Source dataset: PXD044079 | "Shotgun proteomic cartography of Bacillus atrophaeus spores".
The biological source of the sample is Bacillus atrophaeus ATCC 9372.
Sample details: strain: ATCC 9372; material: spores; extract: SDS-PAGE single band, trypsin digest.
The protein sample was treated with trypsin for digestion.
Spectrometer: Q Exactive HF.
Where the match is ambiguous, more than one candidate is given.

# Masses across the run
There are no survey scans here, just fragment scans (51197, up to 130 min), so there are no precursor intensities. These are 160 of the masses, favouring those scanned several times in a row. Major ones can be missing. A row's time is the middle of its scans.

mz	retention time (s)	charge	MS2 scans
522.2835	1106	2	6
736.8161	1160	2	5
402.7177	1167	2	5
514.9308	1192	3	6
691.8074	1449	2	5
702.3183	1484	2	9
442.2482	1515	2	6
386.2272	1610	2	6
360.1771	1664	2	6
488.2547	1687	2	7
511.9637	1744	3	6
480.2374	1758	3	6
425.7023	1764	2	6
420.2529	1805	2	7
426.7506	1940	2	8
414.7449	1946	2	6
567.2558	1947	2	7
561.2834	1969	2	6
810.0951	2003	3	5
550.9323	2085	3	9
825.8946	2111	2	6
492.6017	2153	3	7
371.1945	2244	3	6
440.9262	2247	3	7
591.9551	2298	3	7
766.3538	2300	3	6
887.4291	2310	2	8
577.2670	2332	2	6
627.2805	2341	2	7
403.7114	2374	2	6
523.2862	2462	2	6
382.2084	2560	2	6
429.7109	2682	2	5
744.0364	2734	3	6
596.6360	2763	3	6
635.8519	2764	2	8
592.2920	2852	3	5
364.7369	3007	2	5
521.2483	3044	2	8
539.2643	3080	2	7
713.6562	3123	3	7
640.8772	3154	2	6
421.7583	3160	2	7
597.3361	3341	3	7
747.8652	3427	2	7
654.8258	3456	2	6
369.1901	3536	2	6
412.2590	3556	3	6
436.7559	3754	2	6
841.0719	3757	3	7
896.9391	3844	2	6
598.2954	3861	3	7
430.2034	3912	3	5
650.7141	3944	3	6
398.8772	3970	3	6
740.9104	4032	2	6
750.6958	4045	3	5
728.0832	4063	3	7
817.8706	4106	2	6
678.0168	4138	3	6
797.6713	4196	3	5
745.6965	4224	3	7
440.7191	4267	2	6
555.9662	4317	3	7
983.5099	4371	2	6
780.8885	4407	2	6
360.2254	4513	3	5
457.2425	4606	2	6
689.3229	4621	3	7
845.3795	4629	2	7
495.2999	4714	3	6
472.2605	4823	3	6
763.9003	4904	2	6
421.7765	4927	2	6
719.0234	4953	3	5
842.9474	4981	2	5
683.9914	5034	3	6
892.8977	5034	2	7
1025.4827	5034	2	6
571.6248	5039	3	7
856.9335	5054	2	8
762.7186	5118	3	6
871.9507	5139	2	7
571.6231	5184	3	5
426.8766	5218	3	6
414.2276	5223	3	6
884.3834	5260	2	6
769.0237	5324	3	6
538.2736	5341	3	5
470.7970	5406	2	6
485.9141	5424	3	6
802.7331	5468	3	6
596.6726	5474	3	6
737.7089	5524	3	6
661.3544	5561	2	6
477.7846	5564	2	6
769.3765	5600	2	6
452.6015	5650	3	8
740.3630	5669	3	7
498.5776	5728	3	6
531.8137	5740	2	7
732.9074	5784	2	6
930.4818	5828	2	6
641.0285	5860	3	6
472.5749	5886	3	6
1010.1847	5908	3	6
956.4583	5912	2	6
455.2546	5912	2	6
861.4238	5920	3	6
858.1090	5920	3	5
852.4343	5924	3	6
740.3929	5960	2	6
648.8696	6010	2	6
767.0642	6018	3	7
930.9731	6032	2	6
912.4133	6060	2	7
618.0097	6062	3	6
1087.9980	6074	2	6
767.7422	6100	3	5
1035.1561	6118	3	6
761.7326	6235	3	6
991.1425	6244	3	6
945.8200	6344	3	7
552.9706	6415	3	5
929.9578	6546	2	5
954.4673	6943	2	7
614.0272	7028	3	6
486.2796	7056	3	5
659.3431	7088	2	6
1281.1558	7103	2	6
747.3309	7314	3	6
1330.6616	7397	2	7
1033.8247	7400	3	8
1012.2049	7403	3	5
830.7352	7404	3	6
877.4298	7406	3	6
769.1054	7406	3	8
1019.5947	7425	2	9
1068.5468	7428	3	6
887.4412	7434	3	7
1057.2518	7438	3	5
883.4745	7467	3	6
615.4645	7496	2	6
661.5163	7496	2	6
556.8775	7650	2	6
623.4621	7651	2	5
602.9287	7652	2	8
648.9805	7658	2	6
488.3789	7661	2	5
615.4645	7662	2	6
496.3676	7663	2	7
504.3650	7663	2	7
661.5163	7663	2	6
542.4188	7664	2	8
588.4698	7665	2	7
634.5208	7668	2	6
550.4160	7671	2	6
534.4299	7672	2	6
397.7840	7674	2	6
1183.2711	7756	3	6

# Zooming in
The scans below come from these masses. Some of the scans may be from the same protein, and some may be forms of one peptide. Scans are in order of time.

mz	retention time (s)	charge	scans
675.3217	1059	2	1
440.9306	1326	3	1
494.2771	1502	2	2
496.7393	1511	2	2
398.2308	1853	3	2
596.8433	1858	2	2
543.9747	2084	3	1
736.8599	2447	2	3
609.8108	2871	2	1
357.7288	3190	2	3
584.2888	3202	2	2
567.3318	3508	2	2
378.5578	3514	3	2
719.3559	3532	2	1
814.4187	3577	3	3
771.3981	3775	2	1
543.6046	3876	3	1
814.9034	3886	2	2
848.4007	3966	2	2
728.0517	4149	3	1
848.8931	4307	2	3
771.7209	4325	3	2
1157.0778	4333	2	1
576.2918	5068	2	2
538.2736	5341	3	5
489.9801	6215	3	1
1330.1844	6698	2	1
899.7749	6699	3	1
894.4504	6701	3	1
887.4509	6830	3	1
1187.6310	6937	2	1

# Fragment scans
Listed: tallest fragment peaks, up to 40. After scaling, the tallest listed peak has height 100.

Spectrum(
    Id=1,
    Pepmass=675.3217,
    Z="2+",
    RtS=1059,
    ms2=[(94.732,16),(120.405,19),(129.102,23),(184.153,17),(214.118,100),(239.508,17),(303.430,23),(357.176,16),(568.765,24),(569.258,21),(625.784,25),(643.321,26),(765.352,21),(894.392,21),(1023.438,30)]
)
Peak identities: 765.352 -> y6; 894.392 -> y7; 1023.438 -> y8; 568.765 -> y9++; 625.784 -> y10++; 214.118 -> b2; 129.102 -> y1-H2O; 643.321 -> prec-CH4SO++; 357.176 -> NLE internal
Matches:
1) VNLEENM(+15.99)KNDK, 99%
Protein: 2-cys peroxiredoxin (BATR1942_04875, A0ABM5LVR2)

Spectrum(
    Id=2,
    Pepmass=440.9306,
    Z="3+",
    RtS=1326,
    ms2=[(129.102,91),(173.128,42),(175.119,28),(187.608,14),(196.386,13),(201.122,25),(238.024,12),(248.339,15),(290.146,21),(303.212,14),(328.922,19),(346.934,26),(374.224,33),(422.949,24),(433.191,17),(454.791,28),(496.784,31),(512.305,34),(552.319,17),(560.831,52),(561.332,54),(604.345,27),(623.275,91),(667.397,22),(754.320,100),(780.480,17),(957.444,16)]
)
Peak identities: 303.212 -> y2; 667.397 -> y5; 780.480 -> y6; 454.791 -> y7++; 512.305 -> y8++; 560.831 -> y9++; 374.224 -> y9+++; 604.345 -> y10++; 201.122 -> b2; 129.102 -> y1-H2O; 552.319 -> y9-NH3++; 173.128 -> a2; 561.332 -> y9++ 13C
Matches:
1) ISPDKLNHIRK, 99%
Protein: Putative pyruvate, phosphate dikinase regulatory protein (BATR1942_10925, A0ABM5LYZ4)

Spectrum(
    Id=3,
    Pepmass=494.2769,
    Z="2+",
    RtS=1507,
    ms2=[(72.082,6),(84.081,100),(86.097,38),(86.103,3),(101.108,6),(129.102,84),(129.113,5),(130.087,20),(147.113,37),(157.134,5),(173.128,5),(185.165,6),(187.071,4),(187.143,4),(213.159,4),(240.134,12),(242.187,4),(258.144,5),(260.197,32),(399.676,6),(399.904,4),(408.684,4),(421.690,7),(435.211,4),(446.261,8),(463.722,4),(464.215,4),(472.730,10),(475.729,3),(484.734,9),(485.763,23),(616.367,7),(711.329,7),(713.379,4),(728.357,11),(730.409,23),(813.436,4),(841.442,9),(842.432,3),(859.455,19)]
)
Peak identities: 147.113 -> y1; 260.197 -> y2; 446.261 -> y4; 616.367 -> y6; 730.409 -> y7; 859.455 -> y8; 258.144 -> b2; 728.357 -> b7; 841.442 -> b8; 129.102 -> y1-H2O; 130.087 -> y1-NH3; 242.187 -> y2-H2O; 713.379 -> y7-NH3; 842.432 -> y8-NH3; 240.134 -> b2-H2O; 711.329 -> b7-NH3; 101.108 -> a1; 485.763 -> prec-NH3++; 187.071 -> GE internal; 84.081 -> K-NH3 immonium; 86.097 -> L/I immonium
Matches:
1) KENGLGELK, 99%
Protein: 2-cys peroxiredoxin (BATR1942_04875, A0ABM5LVR2)

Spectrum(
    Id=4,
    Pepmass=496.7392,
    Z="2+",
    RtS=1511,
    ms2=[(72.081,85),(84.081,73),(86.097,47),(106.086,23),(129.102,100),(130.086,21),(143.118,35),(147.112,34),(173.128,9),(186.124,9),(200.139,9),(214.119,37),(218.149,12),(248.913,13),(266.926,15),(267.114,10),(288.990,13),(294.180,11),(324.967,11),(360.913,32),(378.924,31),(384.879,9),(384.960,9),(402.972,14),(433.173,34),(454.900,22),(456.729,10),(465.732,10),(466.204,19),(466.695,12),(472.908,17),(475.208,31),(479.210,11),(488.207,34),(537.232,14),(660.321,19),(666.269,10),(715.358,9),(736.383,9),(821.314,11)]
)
Against scan 1, this peptide measures about 357.16 Da lighter. The peaks in common include scan 1's b2. Moved by the same mass: scan 1's y7 to 537.232 (y4 here), y8 to 666.269 (y5 here).
Peak identities: 147.112 -> y1; 537.232 -> y4; 666.269 -> y5; 214.119 -> b2; 129.102 -> y1-H2O; 130.086 -> y1-NH3; 715.358 -> y6-CH4SO; 186.124 -> a2; 72.081 -> V immonium; 84.081 -> K-NH3 immonium; 86.097 -> L/I immonium
Matches:
1) VNLEENM(+15.99)K, 99%
Protein: 2-cys peroxiredoxin (BATR1942_04875, A0ABM5LVR2)

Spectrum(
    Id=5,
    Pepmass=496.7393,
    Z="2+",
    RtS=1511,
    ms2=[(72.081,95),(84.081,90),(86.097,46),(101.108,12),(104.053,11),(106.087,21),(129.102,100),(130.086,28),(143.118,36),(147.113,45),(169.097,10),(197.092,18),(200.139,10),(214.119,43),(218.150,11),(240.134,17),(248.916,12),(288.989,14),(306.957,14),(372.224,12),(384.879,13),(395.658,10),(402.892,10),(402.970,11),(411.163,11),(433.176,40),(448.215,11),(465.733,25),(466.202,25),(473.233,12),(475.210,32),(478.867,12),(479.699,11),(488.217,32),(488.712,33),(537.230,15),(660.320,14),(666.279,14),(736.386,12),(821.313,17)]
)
The same precursor as scan 4 and at about the same time. Recurring here: scan 4's b2, y1, y4 and y5.
Peak identities: 147.113 -> y1; 537.230 -> y4; 666.279 -> y5; 214.119 -> b2; 129.102 -> y1-H2O; 130.086 -> y1-NH3; 473.233 -> y4-CH4SO; 197.092 -> b2-NH3; 488.217 -> prec-NH3++; 72.081 -> V immonium; 84.081 -> K-NH3 immonium; 86.097 -> L/I immonium; 101.108 -> K immonium; 104.053 -> M immonium
Matches:
1) VNLEENM(+15.99)K, 99%
Protein: 2-cys peroxiredoxin (BATR1942_04875, A0ABM5LVR2)

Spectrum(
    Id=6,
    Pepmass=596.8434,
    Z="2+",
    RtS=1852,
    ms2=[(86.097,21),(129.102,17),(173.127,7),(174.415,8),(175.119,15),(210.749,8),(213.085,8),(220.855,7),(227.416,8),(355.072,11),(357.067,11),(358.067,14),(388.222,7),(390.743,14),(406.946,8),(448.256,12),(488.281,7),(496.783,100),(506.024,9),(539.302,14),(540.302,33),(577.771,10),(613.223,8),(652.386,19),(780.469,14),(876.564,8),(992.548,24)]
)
Against scan 2, this peptide measures about 128.10 Da lighter. Shifted by that mass, divided by the ion's charge: that scan's y2 to 175.119 (y1 here), y5 to 539.302 (y4 here), y6 to 652.386 (y5 here), y7++ to 390.743 (y6++ here), y8++ to 448.256 (y7++ here).
Peak identities: 175.119 -> y1; 539.302 -> y4; 652.386 -> y5; 390.743 -> y6++; 448.256 -> y7++; 992.548 -> y8; 496.783 -> y8++; 540.302 -> y9++; 173.127 -> a2; 213.085 -> PD internal; 86.097 -> L/I immonium
Matches:
1) ISPDKLNHIR, 99%
Protein: Putative pyruvate, phosphate dikinase regulatory protein (BATR1942_10925, A0ABM5LYZ4)

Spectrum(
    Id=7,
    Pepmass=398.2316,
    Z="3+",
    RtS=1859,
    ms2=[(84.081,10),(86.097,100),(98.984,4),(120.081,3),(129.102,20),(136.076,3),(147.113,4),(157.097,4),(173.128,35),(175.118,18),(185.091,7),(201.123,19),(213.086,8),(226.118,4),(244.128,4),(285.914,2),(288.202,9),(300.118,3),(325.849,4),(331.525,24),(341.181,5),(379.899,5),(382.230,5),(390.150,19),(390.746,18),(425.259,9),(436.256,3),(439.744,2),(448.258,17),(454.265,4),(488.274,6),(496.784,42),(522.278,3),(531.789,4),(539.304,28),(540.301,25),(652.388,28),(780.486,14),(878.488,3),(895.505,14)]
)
The same neutral mass as scan 6, in a different charge state and at about the same time. Shared peaks include scan 6's y1, y4, y5, y6++, y7++, y8++ and y9++.
Peak identities: 175.118 -> y1; 288.202 -> y2; 425.259 -> y3; 539.304 -> y4; 652.388 -> y5; 780.486 -> y6; 390.746 -> y6++; 895.505 -> y7; 448.258 -> y7++; 496.784 -> y8++; 331.525 -> y8+++; 540.301 -> y9++; 201.123 -> b2; 522.278 -> y4-NH3; 382.230 -> y6-NH3++; 878.488 -> y7-NH3; 439.744 -> y7-NH3++; 488.274 -> y8-NH3++; 531.789 -> y9-NH3++; 173.128 -> a2; 157.097 -> SP-CO internal; 185.091 -> SP internal; 213.086 -> PD internal; 244.128 -> DK internal; 300.118 -> SPD internal; 341.181 -> PDK internal; 454.265 -> PDKL internal; 84.081 -> K-NH3 immonium; 86.097 -> L/I immonium
Matches:
1) ISPDKLNHIR, 99%
Protein: Putative pyruvate, phosphate dikinase regulatory protein (BATR1942_10925, A0ABM5LYZ4)

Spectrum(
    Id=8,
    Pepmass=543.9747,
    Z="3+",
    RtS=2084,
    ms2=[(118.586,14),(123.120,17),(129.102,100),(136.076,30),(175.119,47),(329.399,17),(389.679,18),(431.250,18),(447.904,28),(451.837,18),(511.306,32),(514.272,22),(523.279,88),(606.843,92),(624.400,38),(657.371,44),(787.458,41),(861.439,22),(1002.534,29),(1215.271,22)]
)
Peak identities: 175.119 -> y1; 511.306 -> y4; 624.400 -> y5; 787.458 -> y6; 1002.534 -> y8; 606.843 -> y10++; 657.371 -> y11++; 136.076 -> Y immonium
Matches:
1) TSKTPLSQYLAHKR, 99%
Protein: Putative pyruvate, phosphate dikinase regulatory protein (BATR1942_10925, A0ABM5LYZ4)

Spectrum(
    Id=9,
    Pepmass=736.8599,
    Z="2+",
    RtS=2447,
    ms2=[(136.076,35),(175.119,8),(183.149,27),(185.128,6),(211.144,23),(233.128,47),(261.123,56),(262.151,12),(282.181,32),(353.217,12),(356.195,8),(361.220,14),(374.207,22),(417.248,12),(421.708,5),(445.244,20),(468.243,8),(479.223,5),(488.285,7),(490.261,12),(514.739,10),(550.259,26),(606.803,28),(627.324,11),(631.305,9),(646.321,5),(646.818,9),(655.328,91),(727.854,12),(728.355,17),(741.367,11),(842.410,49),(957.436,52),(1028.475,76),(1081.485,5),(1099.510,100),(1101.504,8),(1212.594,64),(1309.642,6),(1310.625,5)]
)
Peak identities: 175.119 -> y1; 262.151 -> y2; 361.220 -> y3; 490.261 -> y4; 627.324 -> y5; 741.367 -> y6; 842.410 -> y7; 421.708 -> y7++; 957.436 -> y8; 479.223 -> y8++; 1028.475 -> y9; 514.739 -> y9++; 1099.510 -> y10; 550.259 -> y10++; 1212.594 -> y11; 606.803 -> y11++; 1309.642 -> y12; 655.328 -> y12++; 261.123 -> b2; 374.207 -> b3; 445.244 -> b4; 631.305 -> b6; 646.321 -> y12-H2O++; 646.818 -> y12-NH3++; 356.195 -> b3-H2O; 233.128 -> a2; 417.248 -> a4; 727.854 -> prec-H2O++; 183.149 -> PL-CO internal; 185.128 -> LA internal; 211.144 -> PL internal; 282.181 -> PLA internal; 353.217 -> PLAA internal; 468.243 -> PLAAD internal; 136.076 -> Y immonium; 728.355 -> prec-H2O++ 13C
Matches:
1) YPLAADTNHEVSR, 99%
Protein: 2-cys peroxiredoxin (BATR1942_04875, A0ABM5LVR2)

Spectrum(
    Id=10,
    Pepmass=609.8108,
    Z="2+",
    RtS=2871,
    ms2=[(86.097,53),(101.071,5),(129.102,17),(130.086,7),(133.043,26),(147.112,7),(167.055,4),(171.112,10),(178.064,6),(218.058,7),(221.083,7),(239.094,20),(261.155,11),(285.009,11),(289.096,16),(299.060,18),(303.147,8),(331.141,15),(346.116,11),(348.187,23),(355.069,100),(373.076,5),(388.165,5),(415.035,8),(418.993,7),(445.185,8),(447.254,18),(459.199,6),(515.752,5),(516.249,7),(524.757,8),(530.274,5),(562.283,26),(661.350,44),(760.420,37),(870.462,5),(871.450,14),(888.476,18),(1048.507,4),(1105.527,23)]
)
Peak identities: 147.112 -> y1; 261.155 -> y2; 348.187 -> y3; 447.254 -> y4; 562.283 -> y5; 661.350 -> y6; 760.420 -> y7; 888.476 -> y8; 1048.507 -> y9; 524.757 -> y9++; 1105.527 -> y10; 171.112 -> b2; 331.141 -> b3; 459.199 -> b4; 129.102 -> y1-H2O; 130.086 -> y1-NH3; 870.462 -> y8-H2O; 515.752 -> y9-H2O++; 516.249 -> y9-NH3++; 303.147 -> a3; 218.058 -> GC(+57.02) internal; 289.096 -> C(+57.02)Q internal; 346.116 -> GC(+57.02)Q internal; 388.165 -> C(+57.02)QV internal; 445.185 -> GC(+57.02)QV internal; 86.097 -> L/I immonium; 101.071 -> Q immonium; 133.043 -> C(cam) immonium
Matches:
1) IGC(+57.02)QVVDVSNK, 99%
Protein: Putative pyruvate, phosphate dikinase regulatory protein (BATR1942_10925, A0ABM5LYZ4)

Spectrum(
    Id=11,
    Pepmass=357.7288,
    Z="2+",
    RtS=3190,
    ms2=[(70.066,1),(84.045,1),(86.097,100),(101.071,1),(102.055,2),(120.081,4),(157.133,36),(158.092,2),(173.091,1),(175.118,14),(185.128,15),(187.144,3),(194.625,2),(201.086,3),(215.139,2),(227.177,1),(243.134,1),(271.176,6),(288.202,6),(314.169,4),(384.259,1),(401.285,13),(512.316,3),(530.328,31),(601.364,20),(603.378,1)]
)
Peak identities: 601.364 -> y6; 215.139 -> b2; 187.144 -> a2; 70.066 -> P immonium; 86.097 -> L/I immonium
Matches:
1) LTPAGKK, 80%
Protein: Transcriptional regulator (BATR1942_02900, A0ABM5LUN5), if the peptide is right

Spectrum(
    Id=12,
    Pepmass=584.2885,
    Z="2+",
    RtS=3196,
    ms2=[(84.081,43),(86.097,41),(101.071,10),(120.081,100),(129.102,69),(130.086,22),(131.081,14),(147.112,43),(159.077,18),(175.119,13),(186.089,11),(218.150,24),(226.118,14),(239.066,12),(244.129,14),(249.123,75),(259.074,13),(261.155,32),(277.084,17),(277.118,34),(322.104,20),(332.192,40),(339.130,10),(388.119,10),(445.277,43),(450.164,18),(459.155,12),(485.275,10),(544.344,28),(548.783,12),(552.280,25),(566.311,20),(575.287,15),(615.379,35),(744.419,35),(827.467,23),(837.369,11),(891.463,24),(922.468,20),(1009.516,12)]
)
Peak identities: 147.112 -> y1; 261.155 -> y2; 332.192 -> y3; 445.277 -> y4; 544.344 -> y5; 615.379 -> y6; 744.419 -> y7; 891.463 -> y8; 277.118 -> b2; 129.102 -> y1-H2O; 130.086 -> y1-NH3; 244.129 -> y2-NH3; 249.123 -> a2; 575.287 -> prec-H2O++; 259.074 -> EM(+15.99)-H2O internal; 277.084 -> EM(+15.99) internal; 84.081 -> K-NH3 immonium; 86.097 -> L/I immonium; 120.081 -> F immonium
Matches:
1) FEM(+15.99)EAVLANK, 99%
Protein: 2-cys peroxiredoxin (BATR1942_04875, A0ABM5LVR2)

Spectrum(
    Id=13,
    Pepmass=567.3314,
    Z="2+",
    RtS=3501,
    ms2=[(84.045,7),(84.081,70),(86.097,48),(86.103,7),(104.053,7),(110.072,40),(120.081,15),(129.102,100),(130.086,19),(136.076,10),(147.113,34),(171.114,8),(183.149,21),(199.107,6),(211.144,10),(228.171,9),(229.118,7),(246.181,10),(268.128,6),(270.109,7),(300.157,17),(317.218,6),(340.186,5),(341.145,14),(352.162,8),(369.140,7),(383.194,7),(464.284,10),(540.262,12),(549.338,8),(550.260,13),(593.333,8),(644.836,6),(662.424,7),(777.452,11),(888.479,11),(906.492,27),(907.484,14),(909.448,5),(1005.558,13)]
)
Peak identities: 147.113 -> y1; 246.181 -> y2; 317.218 -> y3; 464.284 -> y4; 593.333 -> y5; 777.452 -> y7; 906.492 -> y8; 1005.558 -> y9; 228.171 -> b2; 888.479 -> b8; 129.102 -> y1-H2O; 130.086 -> y1-NH3; 211.144 -> b2-NH3; 340.186 -> b3-NH3; 300.157 -> VEA internal; 84.045 -> E-H2O immonium; 84.081 -> K-NH3 immonium; 86.097 -> L/I immonium; 120.081 -> F immonium
Matches:
1) KVEAIEFAVK, 99%
Protein: Putative pyruvate, phosphate dikinase regulatory protein (BATR1942_10925, A0ABM5LYZ4)

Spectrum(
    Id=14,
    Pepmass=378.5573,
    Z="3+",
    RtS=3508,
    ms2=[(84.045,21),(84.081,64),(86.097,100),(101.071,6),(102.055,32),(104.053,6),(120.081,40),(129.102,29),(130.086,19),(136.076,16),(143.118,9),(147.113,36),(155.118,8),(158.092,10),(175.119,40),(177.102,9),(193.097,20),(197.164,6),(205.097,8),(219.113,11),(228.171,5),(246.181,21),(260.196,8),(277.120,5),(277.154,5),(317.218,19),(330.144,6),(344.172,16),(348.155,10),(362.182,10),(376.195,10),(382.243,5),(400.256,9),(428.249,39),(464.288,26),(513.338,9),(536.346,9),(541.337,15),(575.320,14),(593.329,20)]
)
Same neutral mass as scan 13, at another charge and at about the same time. The peaks in common include that scan's b2, y1, y2, y3, y4 and y5.
Peak identities: 147.113 -> y1; 246.181 -> y2; 317.218 -> y3; 464.288 -> y4; 593.329 -> y5; 228.171 -> b2; 428.249 -> b4; 541.337 -> b5; 129.102 -> y1-H2O; 130.086 -> y1-NH3; 575.320 -> y5-H2O; 400.256 -> a4; 513.338 -> a5; 219.113 -> FA internal; 277.120 -> EF internal; 330.144 -> EFA-H2O internal; 348.155 -> EFA internal; 84.045 -> E-H2O immonium; 84.081 -> K-NH3 immonium; 86.097 -> L/I immonium; 102.055 -> E immonium; 120.081 -> F immonium
Matches:
1) KVEAIEFAVK, 99%
Protein: Putative pyruvate, phosphate dikinase regulatory protein (BATR1942_10925, A0ABM5LYZ4)

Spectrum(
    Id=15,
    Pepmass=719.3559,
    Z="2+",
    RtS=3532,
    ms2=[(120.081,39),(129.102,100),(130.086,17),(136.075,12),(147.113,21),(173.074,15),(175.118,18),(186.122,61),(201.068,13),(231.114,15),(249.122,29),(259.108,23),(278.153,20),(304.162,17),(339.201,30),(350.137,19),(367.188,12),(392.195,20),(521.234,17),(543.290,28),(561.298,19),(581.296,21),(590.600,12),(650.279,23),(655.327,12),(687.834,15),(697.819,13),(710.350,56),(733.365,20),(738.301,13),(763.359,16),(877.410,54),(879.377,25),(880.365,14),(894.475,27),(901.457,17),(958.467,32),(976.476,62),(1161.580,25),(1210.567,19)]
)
Peak identities: 147.113 -> y1; 278.153 -> y2; 392.195 -> y3; 521.234 -> y4; 650.279 -> y5; 763.359 -> y6; 877.410 -> y7; 976.476 -> y8; 1161.580 -> y10; 581.296 -> y10++; 561.298 -> b5; 129.102 -> y1-H2O; 130.086 -> y1-NH3; 958.467 -> y8-H2O; 259.108 -> b2-H2O; 543.290 -> b5-H2O; 249.122 -> a2; 710.350 -> prec-H2O++; 186.122 -> GK internal; 120.081 -> F immonium
Matches:
1) EFGKVNLEENMK, 99%
Protein: 2-cys peroxiredoxin (BATR1942_04875, A0ABM5LVR2)

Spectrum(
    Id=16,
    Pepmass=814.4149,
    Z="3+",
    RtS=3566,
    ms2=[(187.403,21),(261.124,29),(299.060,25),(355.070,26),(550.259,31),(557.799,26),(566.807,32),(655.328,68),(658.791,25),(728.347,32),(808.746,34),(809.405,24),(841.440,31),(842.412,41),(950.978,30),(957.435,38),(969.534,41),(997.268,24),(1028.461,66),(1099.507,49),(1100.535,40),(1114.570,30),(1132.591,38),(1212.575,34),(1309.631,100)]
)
Relative to scan 9, this peptide measures about 968.52 Da heavier. The peaks in common include scan 9's y7, y8, y9, y10, y10++, y11, y12 and y12++.
Peak identities: 842.412 -> y7; 957.435 -> y8; 1028.461 -> y9; 1099.507 -> y10; 550.259 -> y10++; 1212.575 -> y11; 1309.631 -> y12; 655.328 -> y12++; 728.347 -> b7; 841.440 -> b8; 969.534 -> b9; 1132.591 -> b10; 566.807 -> b10++; 1114.570 -> b10-H2O; 557.799 -> b10-H2O++; 808.746 -> prec-NH3+++; 261.124 -> YP internal
Matches:
1) KENGLGELKYPLAADTNHEVSR, 90%
Protein: 2-cys peroxiredoxin (BATR1942_04875, A0ABM5LVR2)

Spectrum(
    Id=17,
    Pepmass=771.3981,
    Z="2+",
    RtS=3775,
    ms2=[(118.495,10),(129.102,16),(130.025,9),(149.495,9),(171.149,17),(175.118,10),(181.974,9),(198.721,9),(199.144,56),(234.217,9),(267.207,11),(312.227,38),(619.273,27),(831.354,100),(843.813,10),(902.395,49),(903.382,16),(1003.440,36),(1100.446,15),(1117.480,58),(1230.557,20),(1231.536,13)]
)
Peak identities: 175.118 -> y1; 619.273 -> y5; 831.354 -> y7; 902.395 -> y8; 1003.440 -> y9; 1117.480 -> y10; 1230.557 -> y11; 199.144 -> b2; 312.227 -> b3; 1100.446 -> y10-NH3; 171.149 -> a2
Matches:
1) VVLLNTAPDNSENR, 99%
Protein: Hydrolase (BATR1942_20510, A0ABM5M4D0)

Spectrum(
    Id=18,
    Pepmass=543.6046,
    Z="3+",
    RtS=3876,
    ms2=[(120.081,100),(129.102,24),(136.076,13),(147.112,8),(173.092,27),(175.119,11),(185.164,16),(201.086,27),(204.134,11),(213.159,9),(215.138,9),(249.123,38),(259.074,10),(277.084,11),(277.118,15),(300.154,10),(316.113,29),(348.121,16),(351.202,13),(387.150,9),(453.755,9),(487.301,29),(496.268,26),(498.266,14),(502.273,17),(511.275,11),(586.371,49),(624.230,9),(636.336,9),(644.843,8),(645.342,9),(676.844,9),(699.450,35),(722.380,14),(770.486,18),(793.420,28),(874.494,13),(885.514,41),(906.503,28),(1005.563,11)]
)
Compared with scan 12, the neutral mass is about 461.23 Da heavier. The peaks in common include that scan's b2 and y1. Moved by the same mass: scan 12's y2 to 722.380 (y6 here), y3 to 793.420 (y7 here), y4 to 906.503 (y8 here), y5 to 1005.563 (y9 here).
Peak identities: 147.112 -> y1; 204.134 -> y2; 351.202 -> y3; 722.380 -> y6; 793.420 -> y7; 906.503 -> y8; 453.755 -> y8++; 1005.563 -> y9; 676.844 -> y12++; 277.118 -> b2; 624.230 -> b5; 129.102 -> y1-H2O; 644.843 -> y12-CH4SO++; 249.123 -> a2; 300.154 -> EAV internal; 348.121 -> M(+15.99)EA internal; 120.081 -> F immonium; 645.342 -> y12-CH4SO++ 13C
Matches:
1) FEM(+15.99)EAVLANKEFGK, 99%
Protein: 2-cys peroxiredoxin (BATR1942_04875, A0ABM5LVR2)

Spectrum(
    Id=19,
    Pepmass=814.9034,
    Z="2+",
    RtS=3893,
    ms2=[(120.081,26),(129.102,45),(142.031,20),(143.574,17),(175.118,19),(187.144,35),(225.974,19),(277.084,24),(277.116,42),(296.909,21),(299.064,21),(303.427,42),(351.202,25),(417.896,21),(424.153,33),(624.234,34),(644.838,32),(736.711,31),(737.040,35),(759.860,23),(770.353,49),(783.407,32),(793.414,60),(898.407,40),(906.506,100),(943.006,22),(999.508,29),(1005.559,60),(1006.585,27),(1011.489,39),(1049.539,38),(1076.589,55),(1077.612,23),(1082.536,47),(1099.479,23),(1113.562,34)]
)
Same neutral mass as scan 18, at another charge and at about the same time. The peaks in common include that scan's b2, b5, y3, y7, y8 and y9.
Peak identities: 351.202 -> y3; 793.414 -> y7; 906.506 -> y8; 1005.559 -> y9; 1076.589 -> y10; 277.116 -> b2; 424.153 -> b3; 624.234 -> b5; 129.102 -> y1-H2O; 120.081 -> F immonium
Matches:
1) FEM(+15.99)EAVLANKEFGK, 99%
Protein: 2-cys peroxiredoxin (BATR1942_04875, A0ABM5LVR2)

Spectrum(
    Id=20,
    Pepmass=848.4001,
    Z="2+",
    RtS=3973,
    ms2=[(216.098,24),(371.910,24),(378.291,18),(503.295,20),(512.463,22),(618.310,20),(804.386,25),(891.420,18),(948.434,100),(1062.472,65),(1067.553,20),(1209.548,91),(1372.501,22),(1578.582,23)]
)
Peak identities: 503.295 -> y4; 618.310 -> y5; 804.386 -> y7; 891.420 -> y8; 948.434 -> y9; 1062.472 -> y10; 1209.548 -> y11; 216.098 -> SQ internal
Matches:
1) ASLSQFNGSADDTNIR, 90%
Protein: Putative pyruvate, phosphate dikinase regulatory protein (BATR1942_10925, A0ABM5LYZ4)

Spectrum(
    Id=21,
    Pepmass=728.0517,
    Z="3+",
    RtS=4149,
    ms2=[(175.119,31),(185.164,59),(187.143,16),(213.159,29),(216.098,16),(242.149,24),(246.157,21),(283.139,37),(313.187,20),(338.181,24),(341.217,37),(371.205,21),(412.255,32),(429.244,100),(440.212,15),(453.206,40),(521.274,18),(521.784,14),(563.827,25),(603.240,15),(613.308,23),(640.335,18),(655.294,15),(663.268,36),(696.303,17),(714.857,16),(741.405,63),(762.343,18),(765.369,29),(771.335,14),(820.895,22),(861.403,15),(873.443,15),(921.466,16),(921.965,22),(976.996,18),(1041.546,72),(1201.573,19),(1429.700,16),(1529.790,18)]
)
Peak identities: 429.244 -> y4; 1041.546 -> y9; 521.274 -> y9++; 1201.573 -> y10; 714.857 -> y13++; 921.466 -> y17++; 213.159 -> b2; 341.217 -> b3; 412.255 -> b4; 820.895 -> y15-NH3++; 185.164 -> a2; 216.098 -> TGG internal; 242.149 -> LQ internal; 283.139 -> PAN internal; 313.187 -> LQA internal; 613.308 -> PANW(+15.99)K internal; 921.965 -> y17++ 13C
Matches:
1) VLQALQTGGLC(+57.02)PANW(+15.99)KPGQK, 40%
Protein: 2-cys peroxiredoxin (BATR1942_04875, A0ABM5LVR2), if the peptide is right

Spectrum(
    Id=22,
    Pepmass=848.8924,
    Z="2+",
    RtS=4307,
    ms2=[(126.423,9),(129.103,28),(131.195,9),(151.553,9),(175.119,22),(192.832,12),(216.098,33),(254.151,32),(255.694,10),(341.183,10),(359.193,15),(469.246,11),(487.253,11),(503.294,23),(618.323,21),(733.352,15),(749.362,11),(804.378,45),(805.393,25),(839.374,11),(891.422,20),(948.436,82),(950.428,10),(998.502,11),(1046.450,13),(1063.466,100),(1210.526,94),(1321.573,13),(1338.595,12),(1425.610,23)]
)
Compared with scan 20, this peptide measures about 0.98 Da heavier. The peaks in common include scan 20's y4, y5, y7, y8 and y9. Shifted by that mass: scan 20's y10 to 1063.466, y11 to 1210.526.
Peak identities: 175.119 -> y1; 503.294 -> y4; 618.323 -> y5; 733.352 -> y6; 804.378 -> y7; 891.422 -> y8; 948.436 -> y9; 1063.466 -> y10; 1210.526 -> y11; 1338.595 -> y12; 1425.610 -> y13; 359.193 -> b4; 487.253 -> b5; 1046.450 -> y10-NH3; 1321.573 -> y12-NH3; 254.151 -> b3-H2O; 341.183 -> b4-H2O; 469.246 -> b5-H2O; 216.098 -> SQ internal
Matches:
1) ASLSQFN(+0.98)GSADDTNIR, 99%
Protein: Putative pyruvate, phosphate dikinase regulatory protein (BATR1942_10925, A0ABM5LYZ4)

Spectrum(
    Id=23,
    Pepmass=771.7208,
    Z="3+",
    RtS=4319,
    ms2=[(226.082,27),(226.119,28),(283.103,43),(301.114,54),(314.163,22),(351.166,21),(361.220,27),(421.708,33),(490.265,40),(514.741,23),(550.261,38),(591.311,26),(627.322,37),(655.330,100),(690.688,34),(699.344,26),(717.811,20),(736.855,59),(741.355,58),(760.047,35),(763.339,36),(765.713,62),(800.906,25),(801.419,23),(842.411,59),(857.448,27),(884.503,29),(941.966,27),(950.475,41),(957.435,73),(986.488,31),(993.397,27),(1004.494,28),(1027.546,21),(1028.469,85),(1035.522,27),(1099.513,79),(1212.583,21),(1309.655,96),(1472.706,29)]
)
Against scan 16, this peptide measures about 128.08 Da lighter. Shared peaks include that scan's y7, y8, y9, y10, y10++, y11, y12 and y12++. Moved by the same mass: scan 16's b10 to 1004.494 (b9 here).
Peak identities: 361.220 -> y3; 490.265 -> y4; 627.322 -> y5; 314.163 -> y5++; 741.355 -> y6; 842.411 -> y7; 421.708 -> y7++; 957.435 -> y8; 1028.469 -> y9; 514.741 -> y9++; 1099.513 -> y10; 550.261 -> y10++; 1212.583 -> y11; 1309.655 -> y12; 655.330 -> y12++; 1472.706 -> y13; 736.855 -> y13++; 800.906 -> y14++; 857.448 -> y15++; 950.475 -> y17++; 1035.522 -> y19++; 690.688 -> y19+++; 301.114 -> b3; 1004.494 -> b9; 941.966 -> y17-NH3++; 226.082 -> b2-H2O; 283.103 -> b3-H2O; 986.488 -> b9-H2O; 765.713 -> prec-H2O+++
Matches:
1) ENGLGELKYPLAADTNHEVSR, 99%
Protein: 2-cys peroxiredoxin (BATR1942_04875, A0ABM5LVR2)

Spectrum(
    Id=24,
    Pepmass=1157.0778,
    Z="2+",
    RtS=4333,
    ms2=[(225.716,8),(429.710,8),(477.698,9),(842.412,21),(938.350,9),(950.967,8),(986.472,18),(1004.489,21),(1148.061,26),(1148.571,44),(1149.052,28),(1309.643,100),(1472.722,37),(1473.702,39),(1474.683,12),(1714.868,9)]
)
The same neutral mass as scan 23, in a different charge state and at about the same time. Shared peaks include scan 23's b9, y7, y12 and y13.
Peak identities: 842.412 -> y7; 1309.643 -> y12; 1472.722 -> y13; 1004.489 -> b9; 1148.061 -> prec-H2O++; 1148.571 -> prec-NH3++
Matches:
1) ENGLGELKYPLAADTNHEVSR, 60%
Protein: 2-cys peroxiredoxin (BATR1942_04875, A0ABM5LVR2), if the peptide is right

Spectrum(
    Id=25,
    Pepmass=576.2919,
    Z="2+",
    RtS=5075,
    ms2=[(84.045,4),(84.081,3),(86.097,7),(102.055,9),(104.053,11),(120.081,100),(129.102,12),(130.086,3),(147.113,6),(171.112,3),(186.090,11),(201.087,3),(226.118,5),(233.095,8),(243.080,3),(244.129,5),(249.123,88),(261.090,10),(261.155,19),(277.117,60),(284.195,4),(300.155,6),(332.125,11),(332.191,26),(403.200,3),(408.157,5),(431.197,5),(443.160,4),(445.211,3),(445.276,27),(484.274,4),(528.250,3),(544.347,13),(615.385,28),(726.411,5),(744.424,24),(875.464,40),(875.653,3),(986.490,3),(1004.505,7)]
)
Relative to scan 12, the neutral mass is about 15.99 Da lighter. The peaks in common include scan 12's b2, y1, y2, y3, y4, y5, y6 and y7. Moved by the same mass: scan 12's y8 to 875.464.
Peak identities: 147.113 -> y1; 261.155 -> y2; 332.191 -> y3; 445.276 -> y4; 544.347 -> y5; 615.385 -> y6; 744.424 -> y7; 875.464 -> y8; 1004.505 -> y9; 277.117 -> b2; 408.157 -> b3; 129.102 -> y1-H2O; 130.086 -> y1-NH3; 244.129 -> y2-NH3; 726.411 -> y7-H2O; 986.490 -> y9-H2O; 249.123 -> a2; 171.112 -> AV internal; 201.087 -> EA internal; 233.095 -> EM-CO internal; 243.080 -> EM-H2O internal; 261.090 -> EM internal; 284.195 -> AVL internal; 300.155 -> EAV internal; 332.125 -> MEA internal; 431.197 -> MEAV internal; 84.045 -> E-H2O immonium; 84.081 -> K-NH3 immonium; 86.097 -> L/I immonium; 102.055 -> E immonium; 104.053 -> M immonium; 120.081 -> F immonium
Matches:
1) FEMEAVLANK, 99%
Protein: 2-cys peroxiredoxin (BATR1942_04875, A0ABM5LVR2)

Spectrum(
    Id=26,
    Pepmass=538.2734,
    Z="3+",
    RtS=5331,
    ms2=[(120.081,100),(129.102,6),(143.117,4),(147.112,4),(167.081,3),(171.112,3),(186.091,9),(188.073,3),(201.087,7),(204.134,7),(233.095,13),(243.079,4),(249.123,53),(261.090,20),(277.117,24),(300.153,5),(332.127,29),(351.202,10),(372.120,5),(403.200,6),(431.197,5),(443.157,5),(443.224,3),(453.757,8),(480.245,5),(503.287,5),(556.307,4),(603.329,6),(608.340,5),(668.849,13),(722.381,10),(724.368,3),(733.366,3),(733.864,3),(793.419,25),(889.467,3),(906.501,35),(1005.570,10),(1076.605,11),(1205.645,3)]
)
Relative to scan 18, the neutral mass is about 15.99 Da lighter. Shared peaks include that scan's y1, y2, y3, y6, y7, y8, y8++ and y9. Shifted by that mass, divided by the ion's charge: that scan's y12++ to 668.849.
Peak identities: 147.112 -> y1; 204.134 -> y2; 351.202 -> y3; 480.245 -> y4; 608.340 -> y5; 722.381 -> y6; 793.419 -> y7; 906.501 -> y8; 453.757 -> y8++; 1005.570 -> y9; 503.287 -> y9++; 1076.605 -> y10; 1205.645 -> y11; 603.329 -> y11++; 668.849 -> y12++; 733.366 -> y13++; 277.117 -> b2; 129.102 -> y1-H2O; 889.467 -> y8-NH3; 724.368 -> y13-H2O++; 249.123 -> a2; 143.117 -> AV-CO internal; 171.112 -> AV internal; 201.087 -> EA internal; 233.095 -> EM-CO internal; 243.079 -> EM-H2O internal; 261.090 -> EM internal; 300.153 -> EAV internal; 332.127 -> MEA internal; 431.197 -> MEAV internal; 443.224 -> ANKE internal; 120.081 -> F immonium; 733.864 -> y13++ 13C
Matches:
1) FEMEAVLANKEFGK, 99%
Protein: 2-cys peroxiredoxin (BATR1942_04875, A0ABM5LVR2)

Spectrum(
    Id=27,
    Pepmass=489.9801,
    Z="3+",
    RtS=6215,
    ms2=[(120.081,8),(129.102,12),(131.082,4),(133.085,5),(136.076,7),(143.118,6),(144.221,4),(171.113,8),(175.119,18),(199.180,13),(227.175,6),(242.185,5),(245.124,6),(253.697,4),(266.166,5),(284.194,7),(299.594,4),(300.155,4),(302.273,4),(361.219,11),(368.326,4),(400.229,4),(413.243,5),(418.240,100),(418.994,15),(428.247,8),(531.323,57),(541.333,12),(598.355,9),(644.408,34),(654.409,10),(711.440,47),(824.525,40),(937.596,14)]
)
Peak identities: 175.119 -> y1; 361.219 -> y3; 418.240 -> y4; 531.323 -> y5; 266.166 -> y5++; 644.408 -> y6; 171.113 -> b2; 284.194 -> b3; 598.355 -> b6; 711.440 -> b7; 824.525 -> b8; 937.596 -> b9; 245.124 -> y2-NH3; 400.229 -> y4-H2O; 143.118 -> a2; 199.180 -> IL-CO internal; 227.175 -> IL internal; 242.185 -> LK internal; 300.155 -> ADI internal; 428.247 -> LKAD internal
Matches:
1) GILKADIILIGVSR, 99%
Protein: Putative pyruvate, phosphate dikinase regulatory protein (BATR1942_10925, A0ABM5LYZ4)

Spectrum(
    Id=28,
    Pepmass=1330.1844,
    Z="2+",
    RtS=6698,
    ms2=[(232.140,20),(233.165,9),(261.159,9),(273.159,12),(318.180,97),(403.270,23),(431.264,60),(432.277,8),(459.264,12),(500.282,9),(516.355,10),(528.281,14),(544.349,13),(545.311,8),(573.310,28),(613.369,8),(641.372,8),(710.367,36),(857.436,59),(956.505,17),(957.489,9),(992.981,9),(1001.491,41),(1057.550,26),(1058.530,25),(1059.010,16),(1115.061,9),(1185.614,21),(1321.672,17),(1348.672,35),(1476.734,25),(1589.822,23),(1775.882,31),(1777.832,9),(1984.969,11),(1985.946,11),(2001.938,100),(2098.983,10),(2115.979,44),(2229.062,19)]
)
Peak identities: 232.140 -> y2; 459.264 -> y4; 573.310 -> y5; 710.367 -> y6; 857.436 -> y7; 956.505 -> y8; 1057.550 -> y9; 1185.614 -> y10; 1348.672 -> y11; 1476.734 -> y12; 1589.822 -> y13; 1775.882 -> y15; 1001.491 -> y17++; 1115.061 -> y19++; 318.180 -> b3; 431.264 -> b4; 544.349 -> b5; 992.981 -> y17-NH3++; 2098.983 -> y18-NH3; 641.372 -> b6-NH3; 403.270 -> a4; 516.355 -> a5; 1321.672 -> prec-NH3++; 233.165 -> LF-CO internal; 261.159 -> LF internal
Matches:
1) GLFIINPEGELQYQTVFHNNIGR, 99%
Protein: 2-cys peroxiredoxin (BATR1942_04875, A0ABM5LVR2)

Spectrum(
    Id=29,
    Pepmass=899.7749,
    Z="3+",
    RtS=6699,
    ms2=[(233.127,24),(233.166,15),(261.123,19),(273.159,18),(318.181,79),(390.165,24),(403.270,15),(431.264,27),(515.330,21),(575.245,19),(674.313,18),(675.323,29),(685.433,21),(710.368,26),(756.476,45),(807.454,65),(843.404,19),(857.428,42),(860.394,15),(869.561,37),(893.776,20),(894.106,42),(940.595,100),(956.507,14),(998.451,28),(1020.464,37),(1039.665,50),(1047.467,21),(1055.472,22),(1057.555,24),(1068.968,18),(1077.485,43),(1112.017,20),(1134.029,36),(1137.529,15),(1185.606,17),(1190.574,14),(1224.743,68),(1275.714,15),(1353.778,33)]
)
Peak identities: 710.368 -> y6; 857.428 -> y7; 956.507 -> y8; 1057.555 -> y9; 1185.606 -> y10; 1020.464 -> y17++; 1077.485 -> y18++; 1134.029 -> y19++; 1190.574 -> y20++; 318.181 -> b3; 431.264 -> b4; 1068.968 -> y18-NH3++; 403.270 -> a4; 893.776 -> prec-H2O+++; 894.106 -> prec-NH3+++
Matches:
1) GLFIINPEGELQYQTVFHNNIGR and a calcium ion in place of two protons (+37.947 Da), position not fixed by the fragments, 40%
Protein: 2-cys peroxiredoxin (BATR1942_04875, A0ABM5LVR2), if the peptide is right

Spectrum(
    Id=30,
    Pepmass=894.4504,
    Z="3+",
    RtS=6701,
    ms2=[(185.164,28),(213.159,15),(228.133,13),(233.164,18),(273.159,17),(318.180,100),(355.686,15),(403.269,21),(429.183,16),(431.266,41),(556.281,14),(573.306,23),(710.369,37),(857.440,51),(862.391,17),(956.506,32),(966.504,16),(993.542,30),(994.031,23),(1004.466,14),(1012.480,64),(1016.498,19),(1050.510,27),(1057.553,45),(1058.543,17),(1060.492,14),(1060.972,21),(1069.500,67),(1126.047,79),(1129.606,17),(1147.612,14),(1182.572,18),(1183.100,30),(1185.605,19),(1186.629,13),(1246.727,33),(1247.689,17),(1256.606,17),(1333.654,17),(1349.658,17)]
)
Compared with scan 28, the neutral mass is about 21.98 Da heavier. Recurring here: that scan's b3, b4, y5, y6, y7, y8, y9 and y10. Moved by the same mass, divided by the ion's charge: that scan's y17++ to 1012.480, y19++ to 1126.047.
Peak identities: 573.306 -> y5; 710.369 -> y6; 355.686 -> y6++; 857.440 -> y7; 956.506 -> y8; 1057.553 -> y9; 1185.605 -> y10; 1012.480 -> y17++; 1069.500 -> y18++; 1126.047 -> y19++; 1182.572 -> y20++; 318.180 -> b3; 431.266 -> b4; 1333.654 -> b12; 556.281 -> y5-NH3; 1060.492 -> y18-H2O++; 1060.972 -> y18-NH3++; 403.269 -> a4; 228.133 -> IN internal
Matches:
1) GLFIINPEGELQYQTVFHNNIGR plus a sodium ion in place of a proton (+21.982 Da), site not determined, 90%
Protein: 2-cys peroxiredoxin (BATR1942_04875, A0ABM5LVR2)

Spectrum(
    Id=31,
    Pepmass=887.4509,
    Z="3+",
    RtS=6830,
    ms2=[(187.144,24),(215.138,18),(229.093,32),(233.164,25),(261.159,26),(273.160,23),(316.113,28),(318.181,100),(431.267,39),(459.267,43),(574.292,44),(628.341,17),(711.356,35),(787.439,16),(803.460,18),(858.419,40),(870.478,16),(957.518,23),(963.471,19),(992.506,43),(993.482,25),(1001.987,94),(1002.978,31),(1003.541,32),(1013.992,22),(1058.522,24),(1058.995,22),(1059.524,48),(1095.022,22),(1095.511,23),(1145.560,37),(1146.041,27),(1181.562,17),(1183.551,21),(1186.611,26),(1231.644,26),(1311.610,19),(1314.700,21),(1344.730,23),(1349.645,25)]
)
Relative to scan 28, this peptide measures about 0.98 Da heavier. Recurring here: that scan's b3, b4 and y4. Moved by the same mass: scan 28's y5 to 574.292, y6 to 711.356, y7 to 858.419, y9 to 1058.522, y10 to 1186.611.
Peak identities: 459.267 -> y4; 574.292 -> y5; 711.356 -> y6; 858.419 -> y7; 1058.522 -> y9; 1186.611 -> y10; 1349.645 -> y11; 1001.987 -> y17++; 1058.995 -> y18++; 318.181 -> b3; 431.267 -> b4; 993.482 -> y17-NH3++; 233.164 -> LF-CO internal; 261.159 -> LF internal; 316.113 -> EGE internal
Matches:
1) GLFIINPEGELQYQTVFHN(+0.98)NIGR, 95%
Protein: 2-cys peroxiredoxin (BATR1942_04875, A0ABM5LVR2)

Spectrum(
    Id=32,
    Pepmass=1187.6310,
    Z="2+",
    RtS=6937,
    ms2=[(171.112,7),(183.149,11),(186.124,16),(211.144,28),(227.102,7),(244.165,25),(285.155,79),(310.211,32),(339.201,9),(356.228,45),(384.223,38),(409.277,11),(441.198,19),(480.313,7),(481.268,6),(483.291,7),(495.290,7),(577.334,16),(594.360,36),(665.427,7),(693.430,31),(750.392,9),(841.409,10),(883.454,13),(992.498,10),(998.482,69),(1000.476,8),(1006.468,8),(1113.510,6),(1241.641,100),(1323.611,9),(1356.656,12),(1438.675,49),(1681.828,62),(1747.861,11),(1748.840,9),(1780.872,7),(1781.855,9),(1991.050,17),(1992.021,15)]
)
Peak identities: 244.165 -> y2; 1241.641 -> y11; 1356.656 -> y12; 1681.828 -> y15; 841.409 -> y15++; 1991.050 -> y18; 171.112 -> b2; 285.155 -> b3; 384.223 -> b4; 594.360 -> b6; 693.430 -> b7; 577.334 -> b6-NH3; 356.228 -> a4; 183.149 -> PI-CO internal; 211.144 -> PI internal; 227.102 -> PE internal; 310.211 -> VPI internal; 409.277 -> VPIV internal; 441.198 -> PEVD internal
Matches:
1) VANVPIVPEVDPPEELFAVDPK, 90%
Protein: Putative pyruvate, phosphate dikinase regulatory protein (BATR1942_10925, A0ABM5LYZ4)

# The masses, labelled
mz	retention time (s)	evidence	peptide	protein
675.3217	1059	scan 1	VNLEENM(+15.99)KNDK	2-cys peroxiredoxin (A0ABM5LVR2)
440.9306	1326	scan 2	ISPDKLNHIRK	Putative pyruvate, phosphate dikinase regulatory protein (A0ABM5LYZ4)
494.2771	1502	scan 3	KENGLGELK	2-cys peroxiredoxin (A0ABM5LVR2)
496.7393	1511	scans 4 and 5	VNLEENM(+15.99)K	2-cys peroxiredoxin (A0ABM5LVR2)
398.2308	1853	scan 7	ISPDKLNHIR	Putative pyruvate, phosphate dikinase regulatory protein (A0ABM5LYZ4)
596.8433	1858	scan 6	ISPDKLNHIR	Putative pyruvate, phosphate dikinase regulatory protein (A0ABM5LYZ4)
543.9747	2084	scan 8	TSKTPLSQYLAHKR	Putative pyruvate, phosphate dikinase regulatory protein (A0ABM5LYZ4)
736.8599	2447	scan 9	YPLAADTNHEVSR	2-cys peroxiredoxin (A0ABM5LVR2)
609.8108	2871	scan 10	IGC(+57.02)QVVDVSNK	Putative pyruvate, phosphate dikinase regulatory protein (A0ABM5LYZ4)
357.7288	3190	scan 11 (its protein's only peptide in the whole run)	LTPAGKK (uncertain)	Transcriptional regulator (A0ABM5LUN5), if the peptide is right (rests on one peptide)
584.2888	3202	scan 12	FEM(+15.99)EAVLANK	2-cys peroxiredoxin (A0ABM5LVR2)
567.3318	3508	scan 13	KVEAIEFAVK	Putative pyruvate, phosphate dikinase regulatory protein (A0ABM5LYZ4)
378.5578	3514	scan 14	KVEAIEFAVK	Putative pyruvate, phosphate dikinase regulatory protein (A0ABM5LYZ4)
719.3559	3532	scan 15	EFGKVNLEENMK	2-cys peroxiredoxin (A0ABM5LVR2)
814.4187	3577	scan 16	KENGLGELKYPLAADTNHEVSR	2-cys peroxiredoxin (A0ABM5LVR2)
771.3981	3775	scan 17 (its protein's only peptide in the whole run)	VVLLNTAPDNSENR	Hydrolase (A0ABM5M4D0) (rests on one peptide)
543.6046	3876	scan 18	FEM(+15.99)EAVLANKEFGK	2-cys peroxiredoxin (A0ABM5LVR2)
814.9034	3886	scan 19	FEM(+15.99)EAVLANKEFGK	2-cys peroxiredoxin (A0ABM5LVR2)
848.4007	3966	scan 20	ASLSQFNGSADDTNIR	Putative pyruvate, phosphate dikinase regulatory protein (A0ABM5LYZ4)
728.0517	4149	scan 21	VLQALQTGGLC(+57.02)PANW(+15.99)KPGQK (only a guess)	2-cys peroxiredoxin (A0ABM5LVR2), if the peptide is right
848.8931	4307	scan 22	ASLSQFN(+0.98)GSADDTNIR	Putative pyruvate, phosphate dikinase regulatory protein (A0ABM5LYZ4)
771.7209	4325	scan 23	ENGLGELKYPLAADTNHEVSR	2-cys peroxiredoxin (A0ABM5LVR2)
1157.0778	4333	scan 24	ENGLGELKYPLAADTNHEVSR (uncertain)	2-cys peroxiredoxin (A0ABM5LVR2), if the peptide is right
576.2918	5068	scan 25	FEMEAVLANK	2-cys peroxiredoxin (A0ABM5LVR2)
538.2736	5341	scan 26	FEMEAVLANKEFGK	2-cys peroxiredoxin (A0ABM5LVR2)
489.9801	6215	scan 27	GILKADIILIGVSR	Putative pyruvate, phosphate dikinase regulatory protein (A0ABM5LYZ4)
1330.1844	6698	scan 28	GLFIINPEGELQYQTVFHNNIGR	2-cys peroxiredoxin (A0ABM5LVR2)
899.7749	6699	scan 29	GLFIINPEGELQYQTVFHNNIGR, carrying a calcium ion in place of two protons (+37.947 Da) at an undetermined site (only a guess)	2-cys peroxiredoxin (A0ABM5LVR2), if the peptide is right
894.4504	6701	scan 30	GLFIINPEGELQYQTVFHNNIGR and a sodium ion in place of a proton (+21.982 Da), position not fixed by the fragments	2-cys peroxiredoxin (A0ABM5LVR2)
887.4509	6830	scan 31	GLFIINPEGELQYQTVFHN(+0.98)NIGR	2-cys peroxiredoxin (A0ABM5LVR2)
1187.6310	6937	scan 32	VANVPIVPEVDPPEELFAVDPK	Putative pyruvate, phosphate dikinase regulatory protein (A0ABM5LYZ4)

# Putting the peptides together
- Scans 1, 3, 4, 5, 9, 12, 15, 16, 18, 19, 23, 25, 26, 28, 30 and 31: 10 peptides of 2-cys peroxiredoxin (BATR1942_04875, A0ABM5LVR2). These scans cover residues 13-37, 93-114 and 129-151 of its 180 residues. Scans 21, 24 and 29 may belong here too.
- Scans 2, 6, 7, 8, 10, 13, 14, 20, 22, 27 and 32: 8 peptides of Putative pyruvate, phosphate dikinase regulatory protein (BATR1942_10925, A0ABM5LYZ4). These scans cover residues 23-38, 123-132, 141-168, 171-192, 199-209 and 243-253 of its 270 residues.